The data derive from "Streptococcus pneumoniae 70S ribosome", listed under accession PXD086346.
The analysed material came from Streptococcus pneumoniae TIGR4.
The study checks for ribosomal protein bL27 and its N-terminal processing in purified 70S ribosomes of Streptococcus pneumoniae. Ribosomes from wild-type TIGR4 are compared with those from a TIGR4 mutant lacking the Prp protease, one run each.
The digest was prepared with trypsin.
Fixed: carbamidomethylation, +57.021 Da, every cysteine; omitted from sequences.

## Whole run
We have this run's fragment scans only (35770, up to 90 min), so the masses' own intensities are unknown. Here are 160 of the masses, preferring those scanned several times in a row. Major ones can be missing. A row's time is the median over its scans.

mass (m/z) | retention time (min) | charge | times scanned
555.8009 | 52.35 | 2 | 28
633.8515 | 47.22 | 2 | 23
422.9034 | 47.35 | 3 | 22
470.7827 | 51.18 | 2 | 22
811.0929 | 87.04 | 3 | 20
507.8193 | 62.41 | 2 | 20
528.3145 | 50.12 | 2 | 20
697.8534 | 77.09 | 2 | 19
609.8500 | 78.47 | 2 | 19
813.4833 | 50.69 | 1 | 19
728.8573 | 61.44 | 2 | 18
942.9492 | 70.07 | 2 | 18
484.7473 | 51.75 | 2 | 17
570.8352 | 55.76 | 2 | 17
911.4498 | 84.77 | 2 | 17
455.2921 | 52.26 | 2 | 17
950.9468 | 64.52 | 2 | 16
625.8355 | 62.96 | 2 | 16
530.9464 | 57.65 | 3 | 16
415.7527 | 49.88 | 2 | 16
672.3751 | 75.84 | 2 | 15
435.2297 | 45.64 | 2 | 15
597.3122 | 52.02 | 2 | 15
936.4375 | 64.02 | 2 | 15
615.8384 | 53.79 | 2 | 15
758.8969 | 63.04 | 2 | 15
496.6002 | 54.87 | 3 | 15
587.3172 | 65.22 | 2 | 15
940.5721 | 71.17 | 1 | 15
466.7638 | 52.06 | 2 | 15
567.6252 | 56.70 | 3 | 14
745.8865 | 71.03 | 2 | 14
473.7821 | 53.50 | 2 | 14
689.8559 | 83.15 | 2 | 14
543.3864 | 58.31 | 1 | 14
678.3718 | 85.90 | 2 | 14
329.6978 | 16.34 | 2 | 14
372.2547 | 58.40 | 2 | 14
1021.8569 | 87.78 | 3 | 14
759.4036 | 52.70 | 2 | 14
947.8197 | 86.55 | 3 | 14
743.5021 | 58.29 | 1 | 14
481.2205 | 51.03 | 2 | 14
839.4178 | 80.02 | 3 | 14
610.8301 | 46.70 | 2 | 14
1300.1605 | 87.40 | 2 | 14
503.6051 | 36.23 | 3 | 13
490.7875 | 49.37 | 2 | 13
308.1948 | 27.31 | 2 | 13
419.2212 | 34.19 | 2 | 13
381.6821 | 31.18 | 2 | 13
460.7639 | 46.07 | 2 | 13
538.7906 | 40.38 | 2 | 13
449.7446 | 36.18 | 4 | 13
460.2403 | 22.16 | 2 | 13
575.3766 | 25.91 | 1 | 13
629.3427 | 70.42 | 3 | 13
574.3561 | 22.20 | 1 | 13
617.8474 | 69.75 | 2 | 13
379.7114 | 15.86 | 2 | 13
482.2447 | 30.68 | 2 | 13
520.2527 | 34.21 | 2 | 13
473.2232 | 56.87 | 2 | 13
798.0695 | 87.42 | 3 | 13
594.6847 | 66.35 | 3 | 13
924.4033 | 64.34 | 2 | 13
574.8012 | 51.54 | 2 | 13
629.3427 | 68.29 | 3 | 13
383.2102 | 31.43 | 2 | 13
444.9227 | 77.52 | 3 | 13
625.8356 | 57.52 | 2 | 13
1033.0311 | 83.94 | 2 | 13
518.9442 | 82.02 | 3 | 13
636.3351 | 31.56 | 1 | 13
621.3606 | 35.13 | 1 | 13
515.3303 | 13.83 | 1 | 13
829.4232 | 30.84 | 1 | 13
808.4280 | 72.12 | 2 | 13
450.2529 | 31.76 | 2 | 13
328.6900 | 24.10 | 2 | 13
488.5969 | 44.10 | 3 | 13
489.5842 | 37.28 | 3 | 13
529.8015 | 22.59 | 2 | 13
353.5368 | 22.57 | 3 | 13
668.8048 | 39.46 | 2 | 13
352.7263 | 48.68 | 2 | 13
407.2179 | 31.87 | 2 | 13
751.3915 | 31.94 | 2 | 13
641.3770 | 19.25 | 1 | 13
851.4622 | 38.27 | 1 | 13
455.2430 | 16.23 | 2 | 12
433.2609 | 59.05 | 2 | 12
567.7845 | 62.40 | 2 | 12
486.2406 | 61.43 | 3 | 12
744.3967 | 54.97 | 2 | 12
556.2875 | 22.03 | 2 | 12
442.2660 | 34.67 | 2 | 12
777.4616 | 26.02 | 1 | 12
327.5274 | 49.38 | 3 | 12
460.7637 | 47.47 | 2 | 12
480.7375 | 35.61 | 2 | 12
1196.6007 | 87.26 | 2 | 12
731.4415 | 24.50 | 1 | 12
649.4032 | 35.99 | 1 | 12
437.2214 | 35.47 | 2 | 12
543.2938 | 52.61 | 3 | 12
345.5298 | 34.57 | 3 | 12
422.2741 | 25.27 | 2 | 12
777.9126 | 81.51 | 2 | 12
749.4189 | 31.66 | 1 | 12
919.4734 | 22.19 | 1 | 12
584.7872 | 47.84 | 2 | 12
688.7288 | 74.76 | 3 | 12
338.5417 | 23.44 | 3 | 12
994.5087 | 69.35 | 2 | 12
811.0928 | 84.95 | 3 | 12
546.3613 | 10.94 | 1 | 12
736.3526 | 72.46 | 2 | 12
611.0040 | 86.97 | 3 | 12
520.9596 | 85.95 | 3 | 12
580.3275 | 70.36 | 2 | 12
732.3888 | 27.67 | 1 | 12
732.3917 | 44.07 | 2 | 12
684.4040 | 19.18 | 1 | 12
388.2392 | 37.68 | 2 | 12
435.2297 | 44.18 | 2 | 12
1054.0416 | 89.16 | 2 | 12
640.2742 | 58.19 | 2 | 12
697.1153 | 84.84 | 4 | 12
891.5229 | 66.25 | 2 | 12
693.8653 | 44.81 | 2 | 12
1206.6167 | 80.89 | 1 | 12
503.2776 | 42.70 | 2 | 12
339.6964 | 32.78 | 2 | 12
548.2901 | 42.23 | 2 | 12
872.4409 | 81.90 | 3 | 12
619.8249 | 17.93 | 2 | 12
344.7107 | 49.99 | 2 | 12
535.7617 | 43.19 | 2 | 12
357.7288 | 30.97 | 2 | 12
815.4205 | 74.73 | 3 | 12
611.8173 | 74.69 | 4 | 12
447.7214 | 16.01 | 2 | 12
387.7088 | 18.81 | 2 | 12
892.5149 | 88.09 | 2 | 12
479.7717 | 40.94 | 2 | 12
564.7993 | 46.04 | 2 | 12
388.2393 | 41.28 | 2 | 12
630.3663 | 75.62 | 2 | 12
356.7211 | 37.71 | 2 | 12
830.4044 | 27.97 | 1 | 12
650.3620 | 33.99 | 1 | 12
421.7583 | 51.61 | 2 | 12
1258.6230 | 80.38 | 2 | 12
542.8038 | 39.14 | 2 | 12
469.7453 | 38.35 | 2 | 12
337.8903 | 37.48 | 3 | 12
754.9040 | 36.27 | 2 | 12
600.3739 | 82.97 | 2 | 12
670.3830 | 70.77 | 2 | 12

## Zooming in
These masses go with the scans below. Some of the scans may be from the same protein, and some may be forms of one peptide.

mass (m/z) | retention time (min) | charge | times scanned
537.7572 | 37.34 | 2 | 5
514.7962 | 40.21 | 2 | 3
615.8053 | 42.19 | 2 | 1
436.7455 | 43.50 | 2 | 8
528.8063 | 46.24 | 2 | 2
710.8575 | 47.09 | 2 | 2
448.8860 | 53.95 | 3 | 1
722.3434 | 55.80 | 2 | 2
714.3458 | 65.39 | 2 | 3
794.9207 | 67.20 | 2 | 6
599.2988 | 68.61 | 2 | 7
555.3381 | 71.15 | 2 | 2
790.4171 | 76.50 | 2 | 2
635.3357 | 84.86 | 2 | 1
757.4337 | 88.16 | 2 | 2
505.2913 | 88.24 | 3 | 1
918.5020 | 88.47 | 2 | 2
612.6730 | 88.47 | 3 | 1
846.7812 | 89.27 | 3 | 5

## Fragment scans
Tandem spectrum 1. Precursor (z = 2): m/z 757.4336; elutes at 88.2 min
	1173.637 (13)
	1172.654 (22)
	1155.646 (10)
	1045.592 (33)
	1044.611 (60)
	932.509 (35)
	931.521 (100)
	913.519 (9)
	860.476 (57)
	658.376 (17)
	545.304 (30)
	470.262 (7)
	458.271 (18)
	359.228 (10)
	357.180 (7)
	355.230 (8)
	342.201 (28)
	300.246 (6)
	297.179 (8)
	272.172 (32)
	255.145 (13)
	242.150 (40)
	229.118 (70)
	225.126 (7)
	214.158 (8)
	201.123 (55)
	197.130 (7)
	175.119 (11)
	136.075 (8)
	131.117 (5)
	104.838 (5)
Fragment annotation: {"175.119": "y1 +R", "272.172": "y2 +P", "458.271": "y4 +SV", "545.304": "y5 +S", "658.376": "y6 +L", "860.476": "y8 +TT", "931.521": "y9 +A", "1044.611": "y10 +L", "1172.654": "y11 +Q", "229.118": "b2 +DL", "342.201": "b3 +L", "470.262": "b4 +Q", "255.145": "y2-17", "913.519": "y9-18", "1155.646": "y11-17", "201.123": "a2", "197.130": "internal VP", "242.150": "internal LQ"}
Peptide: DLLQLATTLSSVPR
Probability: 99%

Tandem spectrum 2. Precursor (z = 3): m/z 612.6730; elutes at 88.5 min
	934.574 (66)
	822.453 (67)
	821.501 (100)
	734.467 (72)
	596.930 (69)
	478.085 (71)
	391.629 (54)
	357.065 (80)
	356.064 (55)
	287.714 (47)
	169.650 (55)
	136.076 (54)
Fragment annotation: {"734.467": "y6", "821.501": "y7 +S", "934.574": "y8 +L", "136.076": "imm. Y"}
Peptide: NNSTFPIQLSYIGLIR
Probability: 60%

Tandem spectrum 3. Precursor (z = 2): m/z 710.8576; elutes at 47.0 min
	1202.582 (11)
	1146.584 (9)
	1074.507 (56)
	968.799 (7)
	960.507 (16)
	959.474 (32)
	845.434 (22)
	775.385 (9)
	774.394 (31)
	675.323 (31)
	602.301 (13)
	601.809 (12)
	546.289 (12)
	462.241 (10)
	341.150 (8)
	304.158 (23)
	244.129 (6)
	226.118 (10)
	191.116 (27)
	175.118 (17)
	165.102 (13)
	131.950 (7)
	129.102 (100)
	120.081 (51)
Fragment annotation: {"175.118": "y1 +R", "304.158": "y2 +E", "546.289": "y4 +LE", "675.323": "y5 +E", "774.394": "y6 +V", "845.434": "y7 +A", "959.474": "y8 +N", "1074.507": "y9 +D", "1202.582": "y10 +K", "601.809": "y10(2+)", "462.241": "b4", "191.116": "a2", "244.129": "internal KD", "120.081": "imm. F"}
Peptide: AFKDNAVELEER
Probability: 99%

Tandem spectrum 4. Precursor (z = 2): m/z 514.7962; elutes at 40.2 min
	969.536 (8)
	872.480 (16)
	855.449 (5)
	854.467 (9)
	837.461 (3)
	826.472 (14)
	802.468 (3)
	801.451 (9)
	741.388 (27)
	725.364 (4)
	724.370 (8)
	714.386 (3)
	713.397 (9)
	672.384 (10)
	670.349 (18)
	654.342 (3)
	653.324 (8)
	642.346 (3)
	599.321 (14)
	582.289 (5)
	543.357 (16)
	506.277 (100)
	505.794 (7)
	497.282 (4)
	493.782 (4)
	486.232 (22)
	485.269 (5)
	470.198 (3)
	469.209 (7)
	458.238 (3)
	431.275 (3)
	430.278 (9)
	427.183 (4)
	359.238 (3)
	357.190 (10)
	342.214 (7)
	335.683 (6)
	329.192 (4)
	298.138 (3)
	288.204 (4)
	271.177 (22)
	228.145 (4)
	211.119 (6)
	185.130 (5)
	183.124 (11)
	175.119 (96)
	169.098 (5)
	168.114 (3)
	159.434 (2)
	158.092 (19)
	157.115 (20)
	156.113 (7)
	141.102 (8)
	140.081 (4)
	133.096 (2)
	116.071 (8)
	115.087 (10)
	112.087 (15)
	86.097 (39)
Fragment annotation: {"175.119": "y1 +R", "288.204": "y2 +L", "359.238": "y3 +A", "430.278": "y4 +A", "543.357": "y5 +I", "801.451": "y7 +EE", "872.480": "y8 +A", "228.145": "b2 +RA", "357.190": "b3 +E", "486.232": "b4 +E", "599.321": "b5 +I", "670.349": "b6 +A", "335.683": "b6(2+)", "741.388": "b7 +A", "854.467": "b8 +L", "158.092": "y1-17", "271.177": "y2-17", "342.214": "y3-17", "855.449": "y8-17", "211.119": "b2-17", "469.209": "b4-17", "582.289": "b5-17", "653.324": "b6-17", "724.370": "b7-17", "837.461": "b8-17", "329.192": "a3", "458.238": "a4", "713.397": "a7", "826.472": "a8", "505.794": "precursor-18(2+)", "506.277": "precursor-17(2+)", "185.130": "internal IA", "86.097": "imm. L/I", "112.087": "imm. R-17"}
Peptide: RAEEIAALR
Probability: 99%

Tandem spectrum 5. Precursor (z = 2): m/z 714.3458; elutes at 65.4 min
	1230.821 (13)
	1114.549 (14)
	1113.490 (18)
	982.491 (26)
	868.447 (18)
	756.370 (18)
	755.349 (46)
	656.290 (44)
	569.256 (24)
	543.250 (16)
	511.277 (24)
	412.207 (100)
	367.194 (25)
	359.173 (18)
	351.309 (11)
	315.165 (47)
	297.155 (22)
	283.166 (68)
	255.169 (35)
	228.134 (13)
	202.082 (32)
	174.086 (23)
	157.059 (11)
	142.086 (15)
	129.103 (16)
Fragment annotation: {"367.194": "y3 +GYK", "569.256": "y5 +SD", "656.290": "y6 +S", "755.349": "y7 +V", "868.447": "y8 +I", "982.491": "y9 +N", "202.082": "b2 +NS", "315.165": "b3 +L", "129.103": "y1-18", "297.155": "b3-18", "174.086": "a2", "228.134": "internal NI", "359.173": "internal LMN"}
Peptide: NSLMNIVSSDGYK
Probability: 99%

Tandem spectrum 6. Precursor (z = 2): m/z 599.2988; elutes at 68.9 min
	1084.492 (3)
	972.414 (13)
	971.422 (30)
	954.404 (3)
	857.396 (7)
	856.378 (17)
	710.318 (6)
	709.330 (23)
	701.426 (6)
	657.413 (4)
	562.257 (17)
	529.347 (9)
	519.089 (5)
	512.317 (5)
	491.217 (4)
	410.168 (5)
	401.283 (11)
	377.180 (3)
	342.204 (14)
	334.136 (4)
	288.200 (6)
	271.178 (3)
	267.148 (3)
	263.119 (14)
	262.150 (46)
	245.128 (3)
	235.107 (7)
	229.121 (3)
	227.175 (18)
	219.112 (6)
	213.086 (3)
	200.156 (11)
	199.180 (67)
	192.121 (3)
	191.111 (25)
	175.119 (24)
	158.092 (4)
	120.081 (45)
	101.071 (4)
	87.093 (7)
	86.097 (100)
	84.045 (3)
Fragment annotation: {"175.119": "y1 +R", "262.150": "y2 +S", "377.180": "y3 +D", "491.217": "y4 +N", "562.257": "y5 +A", "709.330": "y6 +F", "856.378": "y7 +F", "971.422": "y8 +D", "1084.492": "y9 +I", "227.175": "b2 +II", "342.204": "b3 +D", "158.092": "y1-17", "245.128": "y2-17", "954.404": "y8-17", "199.180": "a2", "219.112": "internal FA", "410.168": "internal DFF", "86.097": "imm. L/I", "120.081": "imm. F"}
Peptide: IIDFFANDSR
Probability: 99%

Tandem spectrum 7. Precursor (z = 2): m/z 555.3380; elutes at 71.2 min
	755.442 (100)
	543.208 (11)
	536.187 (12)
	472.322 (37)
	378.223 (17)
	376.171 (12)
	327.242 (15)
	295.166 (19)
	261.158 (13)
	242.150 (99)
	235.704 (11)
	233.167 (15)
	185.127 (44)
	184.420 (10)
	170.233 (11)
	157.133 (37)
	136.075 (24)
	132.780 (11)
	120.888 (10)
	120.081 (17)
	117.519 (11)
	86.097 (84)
Fragment annotation: {"472.322": "y4", "755.442": "y7 +PAD", "378.223": "y7(2+)", "185.127": "b2 +IA", "242.150": "b3 +G", "157.133": "a2", "86.097": "imm. L/I"}
Peptide: IAGLPADLLAR
Probability: 90%

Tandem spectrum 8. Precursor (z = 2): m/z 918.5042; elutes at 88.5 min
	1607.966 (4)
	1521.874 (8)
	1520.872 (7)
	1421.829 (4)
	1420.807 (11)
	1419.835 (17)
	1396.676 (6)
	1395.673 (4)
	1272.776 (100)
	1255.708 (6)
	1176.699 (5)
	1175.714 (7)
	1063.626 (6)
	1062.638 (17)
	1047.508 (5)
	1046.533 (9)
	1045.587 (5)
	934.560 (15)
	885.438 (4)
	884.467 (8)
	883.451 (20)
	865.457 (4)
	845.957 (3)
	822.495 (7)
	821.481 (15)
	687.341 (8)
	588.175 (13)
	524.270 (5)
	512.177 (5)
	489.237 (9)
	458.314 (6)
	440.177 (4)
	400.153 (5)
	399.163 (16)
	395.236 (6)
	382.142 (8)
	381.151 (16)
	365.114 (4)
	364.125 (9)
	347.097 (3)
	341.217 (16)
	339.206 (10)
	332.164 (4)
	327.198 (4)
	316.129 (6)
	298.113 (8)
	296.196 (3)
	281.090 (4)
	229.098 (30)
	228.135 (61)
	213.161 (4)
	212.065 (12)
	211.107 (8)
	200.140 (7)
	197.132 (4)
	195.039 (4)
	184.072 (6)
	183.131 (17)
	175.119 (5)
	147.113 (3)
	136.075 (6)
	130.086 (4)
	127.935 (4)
Fragment annotation: {"175.119": "y1 +R", "458.314": "y4 +GLI", "821.481": "y7 +SYI", "934.560": "y8 +L", "1062.638": "y9 +Q", "1175.714": "y10 +I", "1272.776": "y11 +P", "1419.835": "y12 +F", "1520.872": "y13 +T", "316.129": "b3 +NNS", "1045.587": "y9-17", "212.065": "b2-17", "298.113": "b3-18", "399.163": "b4-18", "400.153": "b4-17", "136.075": "imm. Y", "1521.874": "y13 isotope"}
Peptide: NNSTFPIQLSYIGLIR
Probability: 99%

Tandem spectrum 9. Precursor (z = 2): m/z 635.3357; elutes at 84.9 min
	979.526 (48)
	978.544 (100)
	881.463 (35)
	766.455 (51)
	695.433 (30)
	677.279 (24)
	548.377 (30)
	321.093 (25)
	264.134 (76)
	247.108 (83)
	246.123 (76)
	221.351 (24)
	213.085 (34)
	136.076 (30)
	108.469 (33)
Fragment annotation: {"695.433": "y5", "766.455": "y6 +A", "978.544": "y8 +PD", "264.134": "a2", "136.076": "imm. Y"}
Peptide: QYPDAFLLFR
Probability: 90%

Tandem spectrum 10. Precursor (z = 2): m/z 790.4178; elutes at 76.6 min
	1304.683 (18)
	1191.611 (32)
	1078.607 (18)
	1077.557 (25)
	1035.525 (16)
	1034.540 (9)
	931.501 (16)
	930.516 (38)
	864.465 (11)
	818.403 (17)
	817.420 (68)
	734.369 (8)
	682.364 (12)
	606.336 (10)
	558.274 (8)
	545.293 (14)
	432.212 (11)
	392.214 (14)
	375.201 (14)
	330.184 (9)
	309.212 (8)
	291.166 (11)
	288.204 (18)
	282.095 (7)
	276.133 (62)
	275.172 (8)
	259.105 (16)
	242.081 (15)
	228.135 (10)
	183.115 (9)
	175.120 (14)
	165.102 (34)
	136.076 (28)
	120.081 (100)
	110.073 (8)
Fragment annotation: {"175.120": "y1 +R", "288.204": "y2 +L", "817.420": "y8", "930.516": "y9 +I", "1077.557": "y10 +F", "1191.611": "y11 +N", "1304.683": "y12 +L", "276.133": "b2 +FQ", "1035.525": "b9", "259.105": "b2-17", "228.135": "internal LN", "375.201": "internal LNF", "120.081": "imm. F"}
Peptide: FQLNFIGTNAGELR
Probability: 99%

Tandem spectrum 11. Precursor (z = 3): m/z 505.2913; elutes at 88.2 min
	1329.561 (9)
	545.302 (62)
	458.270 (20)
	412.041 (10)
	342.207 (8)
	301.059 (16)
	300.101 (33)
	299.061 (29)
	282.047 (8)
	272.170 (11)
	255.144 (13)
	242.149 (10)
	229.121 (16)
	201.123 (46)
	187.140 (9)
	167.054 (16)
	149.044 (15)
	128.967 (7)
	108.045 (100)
Same neutral mass as scan 1, at another charge and at about the same time. Shared peaks include scan 1's y2, y4 and y5.
Fragment annotation: {"272.170": "y2 +PR", "458.270": "y4 +SV", "545.302": "y5 +S", "255.144": "y2-17", "201.123": "a2", "242.149": "internal LQ"}
Peptide: DLLQLATTLSSVPR
Probability: 90%

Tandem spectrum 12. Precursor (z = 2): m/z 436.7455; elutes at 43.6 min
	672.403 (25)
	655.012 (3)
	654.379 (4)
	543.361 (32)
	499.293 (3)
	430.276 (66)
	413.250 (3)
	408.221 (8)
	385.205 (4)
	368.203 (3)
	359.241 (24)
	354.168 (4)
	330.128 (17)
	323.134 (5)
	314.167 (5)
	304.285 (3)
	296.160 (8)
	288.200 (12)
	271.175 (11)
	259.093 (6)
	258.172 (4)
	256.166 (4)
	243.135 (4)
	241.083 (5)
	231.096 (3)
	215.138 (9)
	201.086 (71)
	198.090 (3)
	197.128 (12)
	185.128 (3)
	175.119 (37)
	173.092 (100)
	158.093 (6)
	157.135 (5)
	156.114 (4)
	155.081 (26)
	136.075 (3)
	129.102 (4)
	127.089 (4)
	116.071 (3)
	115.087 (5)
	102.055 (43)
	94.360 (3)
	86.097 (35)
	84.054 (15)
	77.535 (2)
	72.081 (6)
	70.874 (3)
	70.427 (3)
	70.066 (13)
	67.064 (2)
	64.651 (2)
Against scan 4, this peptide measures about 156.10 Da lighter. Shared peaks include scan 4's y1, y2, y3, y4 and y5. Moved by the same mass: that scan's b3 to 201.086 (b2 here), b4 to 330.128 (b3 here).
Fragment annotation: {"175.119": "y1 +R", "288.200": "y2 +L", "359.241": "y3 +A", "430.276": "y4 +A", "543.361": "y5 +I", "672.403": "y6 +E", "201.086": "b2 +AE", "330.128": "b3 +E", "158.093": "y1-17", "271.175": "y2-17", "413.250": "y4-17", "173.092": "a2", "157.135": "internal IA-28", "185.128": "internal IA", "215.138": "internal EI-28", "231.096": "internal EE-28", "241.083": "internal EE-18", "243.135": "internal EI", "256.166": "internal IAA", "259.093": "internal EE", "385.205": "internal EIAA", "86.097": "imm. L/I", "102.055": "imm. E"}
Peptide: AEEIAALR
Probability: 95%

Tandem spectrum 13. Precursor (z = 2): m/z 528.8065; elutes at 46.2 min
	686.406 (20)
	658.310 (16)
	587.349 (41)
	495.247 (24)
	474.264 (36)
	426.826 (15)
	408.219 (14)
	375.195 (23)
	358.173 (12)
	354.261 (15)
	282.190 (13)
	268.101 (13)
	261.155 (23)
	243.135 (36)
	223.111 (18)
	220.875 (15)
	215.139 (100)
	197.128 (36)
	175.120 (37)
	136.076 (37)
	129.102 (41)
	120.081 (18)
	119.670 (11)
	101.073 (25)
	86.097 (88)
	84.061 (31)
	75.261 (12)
Fragment annotation: {"175.120": "y1 +R", "375.195": "y3 +AE", "474.264": "y4 +V", "587.349": "y5 +L", "686.406": "y6 +V", "243.135": "b2 +LE", "358.173": "y3-17", "215.139": "a2", "86.097": "imm. L/I"}
Peptide: LEQVLVAER
Probability: 99%

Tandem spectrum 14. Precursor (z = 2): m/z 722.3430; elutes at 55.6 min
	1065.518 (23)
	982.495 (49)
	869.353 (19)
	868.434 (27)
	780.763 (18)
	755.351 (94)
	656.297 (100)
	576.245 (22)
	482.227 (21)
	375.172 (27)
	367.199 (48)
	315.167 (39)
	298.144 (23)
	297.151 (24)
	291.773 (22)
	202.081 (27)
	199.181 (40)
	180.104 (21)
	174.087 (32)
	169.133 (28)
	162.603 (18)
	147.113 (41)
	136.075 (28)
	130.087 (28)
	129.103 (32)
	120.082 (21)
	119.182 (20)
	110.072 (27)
Against scan 5, the neutral mass is about 15.99 Da heavier. The peaks in common include scan 5's b2, b3, y3, y6, y7, y8 and y9.
Fragment annotation: {"147.113": "y1 +K", "367.199": "y3 +GY", "482.227": "y4 +D", "656.297": "y6 +SS", "755.351": "y7 +V", "868.434": "y8 +I", "982.495": "y9 +N", "202.081": "b2 +NS", "315.167": "b3 +L", "576.245": "b5 +M(ox)N", "129.103": "y1-18", "130.087": "y1-17", "1065.518": "y10-64", "297.151": "b3-18", "298.144": "b3-17", "174.087": "a2", "375.172": "internal LM(ox)N", "136.075": "imm. Y"}
Peptide: NSLM(ox)NIVSSDGYK
Probability: 99%

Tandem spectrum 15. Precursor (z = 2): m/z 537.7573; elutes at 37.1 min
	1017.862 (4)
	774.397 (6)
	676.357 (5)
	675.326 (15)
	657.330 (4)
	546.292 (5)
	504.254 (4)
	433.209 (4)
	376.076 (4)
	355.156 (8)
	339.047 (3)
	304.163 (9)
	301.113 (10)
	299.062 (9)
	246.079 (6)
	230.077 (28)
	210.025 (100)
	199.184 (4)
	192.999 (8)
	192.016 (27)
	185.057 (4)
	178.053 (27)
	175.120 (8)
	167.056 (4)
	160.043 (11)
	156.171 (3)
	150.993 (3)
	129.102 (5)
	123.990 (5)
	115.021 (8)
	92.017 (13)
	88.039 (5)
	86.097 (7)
Against scan 3, this peptide measures about 346.20 Da lighter. Recurring here: that scan's y1, y2, y4, y5 and y6.
Fragment annotation: {"175.120": "y1 +R", "304.163": "y2 +E", "433.209": "y3 +E", "546.292": "y4 +L", "675.326": "y5 +E", "774.397": "y6 +V", "230.077": "b2 +DN", "301.113": "b3 +A", "657.330": "y5-18", "88.039": "a1", "86.097": "imm. L/I"}
Peptide: DNAVELEER
Probability: 99%

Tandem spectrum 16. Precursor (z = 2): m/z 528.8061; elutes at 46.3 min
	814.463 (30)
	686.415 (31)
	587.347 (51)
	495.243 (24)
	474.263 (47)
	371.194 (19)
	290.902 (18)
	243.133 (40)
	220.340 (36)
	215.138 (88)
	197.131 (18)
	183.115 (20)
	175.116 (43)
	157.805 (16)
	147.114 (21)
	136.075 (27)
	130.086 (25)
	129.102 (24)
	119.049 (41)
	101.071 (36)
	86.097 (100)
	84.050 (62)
The same precursor as scan 13 and at about the same time. Shared peaks include that scan's b2, y1, y4, y5 and y6.
Fragment annotation: {"175.116": "y1 +R", "474.263": "y4 +VAE", "587.347": "y5 +L", "686.415": "y6 +V", "814.463": "y7 +Q", "243.133": "b2 +LE", "371.194": "b3 +Q", "215.138": "a2", "86.097": "imm. L/I", "101.071": "imm. Q"}
Peptide: LEQVLVAER
Probability: 99%

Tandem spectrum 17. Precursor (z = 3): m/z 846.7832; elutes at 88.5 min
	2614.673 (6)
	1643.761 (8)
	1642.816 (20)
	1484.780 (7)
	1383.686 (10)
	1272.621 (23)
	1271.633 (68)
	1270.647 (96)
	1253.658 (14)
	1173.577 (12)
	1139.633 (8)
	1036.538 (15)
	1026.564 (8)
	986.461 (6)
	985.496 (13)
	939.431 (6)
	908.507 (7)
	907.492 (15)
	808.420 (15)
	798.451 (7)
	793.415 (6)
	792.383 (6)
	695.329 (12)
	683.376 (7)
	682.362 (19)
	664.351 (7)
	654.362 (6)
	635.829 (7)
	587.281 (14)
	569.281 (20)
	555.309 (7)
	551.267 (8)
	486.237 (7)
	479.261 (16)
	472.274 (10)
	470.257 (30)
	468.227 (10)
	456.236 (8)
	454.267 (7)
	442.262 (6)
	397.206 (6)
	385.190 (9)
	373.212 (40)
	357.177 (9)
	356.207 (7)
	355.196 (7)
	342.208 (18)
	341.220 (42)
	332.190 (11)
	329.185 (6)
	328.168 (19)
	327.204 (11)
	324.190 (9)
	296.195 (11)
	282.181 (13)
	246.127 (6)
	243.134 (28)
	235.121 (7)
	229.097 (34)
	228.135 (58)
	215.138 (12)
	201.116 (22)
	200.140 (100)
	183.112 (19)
Fragment annotation: {"332.190": "y4", "479.261": "y5 +F", "695.329": "y7 +SE", "808.420": "y8 +L", "907.492": "y9 +V", "1036.538": "y10 +E", "1173.577": "y11 +H", "1270.647": "y12 +P", "635.829": "y12(2+)", "1484.780": "y14 +TI", "793.415": "y15(2+) +T", "1642.816": "y16 +G", "985.496": "y19(2+) +PMV", "228.135": "b2 +NL", "341.220": "b3 +I", "470.257": "b4 +E", "324.190": "b3-17", "200.140": "a2", "215.138": "internal TI", "235.121": "internal PH", "243.134": "internal IE", "328.168": "internal VPM", "385.190": "internal PMVG", "486.237": "internal PMVGT"}
Peptide: NLIEVPMVGTTIPHEVLSEFGGAK
Probability: 99%

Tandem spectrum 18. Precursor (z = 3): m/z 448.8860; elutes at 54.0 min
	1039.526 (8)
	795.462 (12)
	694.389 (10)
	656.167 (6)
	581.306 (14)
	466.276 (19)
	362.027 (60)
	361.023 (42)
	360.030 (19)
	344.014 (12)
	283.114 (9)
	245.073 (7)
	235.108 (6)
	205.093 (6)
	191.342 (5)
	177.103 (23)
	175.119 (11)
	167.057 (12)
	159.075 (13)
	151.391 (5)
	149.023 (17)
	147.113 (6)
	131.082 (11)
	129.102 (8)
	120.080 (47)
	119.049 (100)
Fragment annotation: {"175.119": "y1 +R", "466.276": "y3 +KY", "581.306": "y4 +D", "694.389": "y5 +L", "159.075": "b2 +TG", "131.082": "a2", "120.080": "imm. F"}
Peptide: TGFDETLDKYR
Probability: 99%

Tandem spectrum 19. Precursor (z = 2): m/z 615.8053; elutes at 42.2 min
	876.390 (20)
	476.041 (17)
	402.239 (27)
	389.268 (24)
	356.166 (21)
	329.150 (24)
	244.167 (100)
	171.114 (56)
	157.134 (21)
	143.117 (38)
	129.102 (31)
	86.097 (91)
Fragment annotation: {"244.167": "y2 +PK", "876.390": "y7", "171.114": "b2 +VA", "129.102": "y1-18", "143.117": "a2", "86.097": "imm. L/I"}
Peptide: VAIAEQMEDPK
Probability: 90%

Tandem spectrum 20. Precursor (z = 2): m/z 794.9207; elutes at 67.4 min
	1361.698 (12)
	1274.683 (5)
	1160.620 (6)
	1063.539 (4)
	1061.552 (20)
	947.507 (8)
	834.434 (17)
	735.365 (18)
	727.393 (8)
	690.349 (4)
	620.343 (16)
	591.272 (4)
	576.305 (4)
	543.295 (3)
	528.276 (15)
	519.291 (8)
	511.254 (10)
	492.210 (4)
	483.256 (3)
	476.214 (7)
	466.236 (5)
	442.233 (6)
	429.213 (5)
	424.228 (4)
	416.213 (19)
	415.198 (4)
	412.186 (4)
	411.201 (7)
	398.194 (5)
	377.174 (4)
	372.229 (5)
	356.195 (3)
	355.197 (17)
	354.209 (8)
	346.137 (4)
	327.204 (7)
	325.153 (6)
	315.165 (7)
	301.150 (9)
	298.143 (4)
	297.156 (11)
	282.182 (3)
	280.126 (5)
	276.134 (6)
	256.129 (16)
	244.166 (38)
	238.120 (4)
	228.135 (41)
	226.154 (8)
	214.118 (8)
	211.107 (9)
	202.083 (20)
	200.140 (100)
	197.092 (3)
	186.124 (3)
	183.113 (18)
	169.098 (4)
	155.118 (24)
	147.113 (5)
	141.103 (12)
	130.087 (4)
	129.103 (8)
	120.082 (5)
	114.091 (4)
Fragment annotation: {"147.113": "y1 +K", "244.166": "y2 +P", "372.229": "y3 +Q", "519.291": "y4 +F", "620.343": "y5 +T", "735.365": "y6 +D", "834.434": "y7 +V", "947.507": "y8 +L", "1061.552": "y9 +N", "1160.620": "y10 +V", "1274.683": "y11 +N", "1361.698": "y12 +S", "228.135": "b2 +NI", "315.165": "b3 +S", "429.213": "b4 +N", "528.276": "b5 +V", "129.103": "y1-18", "130.087": "y1-17", "226.154": "y2-18", "355.197": "y3-17", "211.107": "b2-17", "297.156": "b3-18", "298.143": "b3-17", "411.201": "b4-18", "412.186": "b4-17", "511.254": "b5-17", "200.140": "a2", "186.124": "internal NV-28", "202.083": "internal SN", "214.118": "internal NV", "276.134": "internal FQ", "301.150": "internal SNV", "327.204": "internal VNL", "492.210": "internal DTFQ", "120.082": "imm. F"}
Peptide: NISNVNLVDTFQPK
Probability: 99%

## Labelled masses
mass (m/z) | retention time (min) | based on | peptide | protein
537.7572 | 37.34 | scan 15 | DNAVELEER | rpsE
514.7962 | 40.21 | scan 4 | RAEEIAALR | rpsE
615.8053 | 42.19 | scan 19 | VAIAEQMEDPK | hexA
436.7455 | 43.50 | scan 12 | AEEIAALR | rpsE
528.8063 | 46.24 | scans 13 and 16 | LEQVLVAER | proA
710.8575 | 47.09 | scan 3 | AFKDNAVELEER | rpsE
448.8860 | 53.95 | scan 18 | TGFDETLDKYR | hexA
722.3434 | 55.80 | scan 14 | NSLM(ox)NIVSSDGYK | cps4G
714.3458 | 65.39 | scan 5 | NSLMNIVSSDGYK | cps4G
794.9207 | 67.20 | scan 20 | NISNVNLVDTFQPK | cps4G
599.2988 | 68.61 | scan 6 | IIDFFANDSR | cps4G
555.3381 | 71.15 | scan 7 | IAGLPADLLAR | hexA
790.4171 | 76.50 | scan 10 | FQLNFIGTNAGELR | cps4G
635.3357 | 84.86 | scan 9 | QYPDAFLLFR | hexA
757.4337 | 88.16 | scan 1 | DLLQLATTLSSVPR | hexA
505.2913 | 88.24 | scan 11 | DLLQLATTLSSVPR | hexA
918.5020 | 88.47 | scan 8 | NNSTFPIQLSYIGLIR | cps4G
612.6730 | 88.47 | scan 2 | NNSTFPIQLSYIGLIR (uncertain) | cps4G, if the peptide is right
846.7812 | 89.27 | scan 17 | NLIEVPMVGTTIPHEVLSEFGGAK | rpsE

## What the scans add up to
- Scans 1, 7, 9, 11, 18 and 19: 5 peptides of DNA mismatch repair protein HexA (hexA, P0A3R3). These scans cover residues 19-28, 86-96, 351-364, 414-424 and 766-776 of its 844 residues.
- Scans 3, 4, 12, 15 and 17: 5 peptides of Small ribosomal subunit protein uS5 (rpsE, P66581). These scans cover residues 2-13, 69-92 and 148-156 of its 164 residues.
- Scans 5, 6, 8, 10, 14 and 20: 5 peptides of Capsular polysaccharide biosynthesis protein Cps4G (cps4G, A0A0H2UNE9). These scans cover residues 133-145, 173-188, 196-219 and 226-239 of its 358 residues. Scan 2 may belong here too.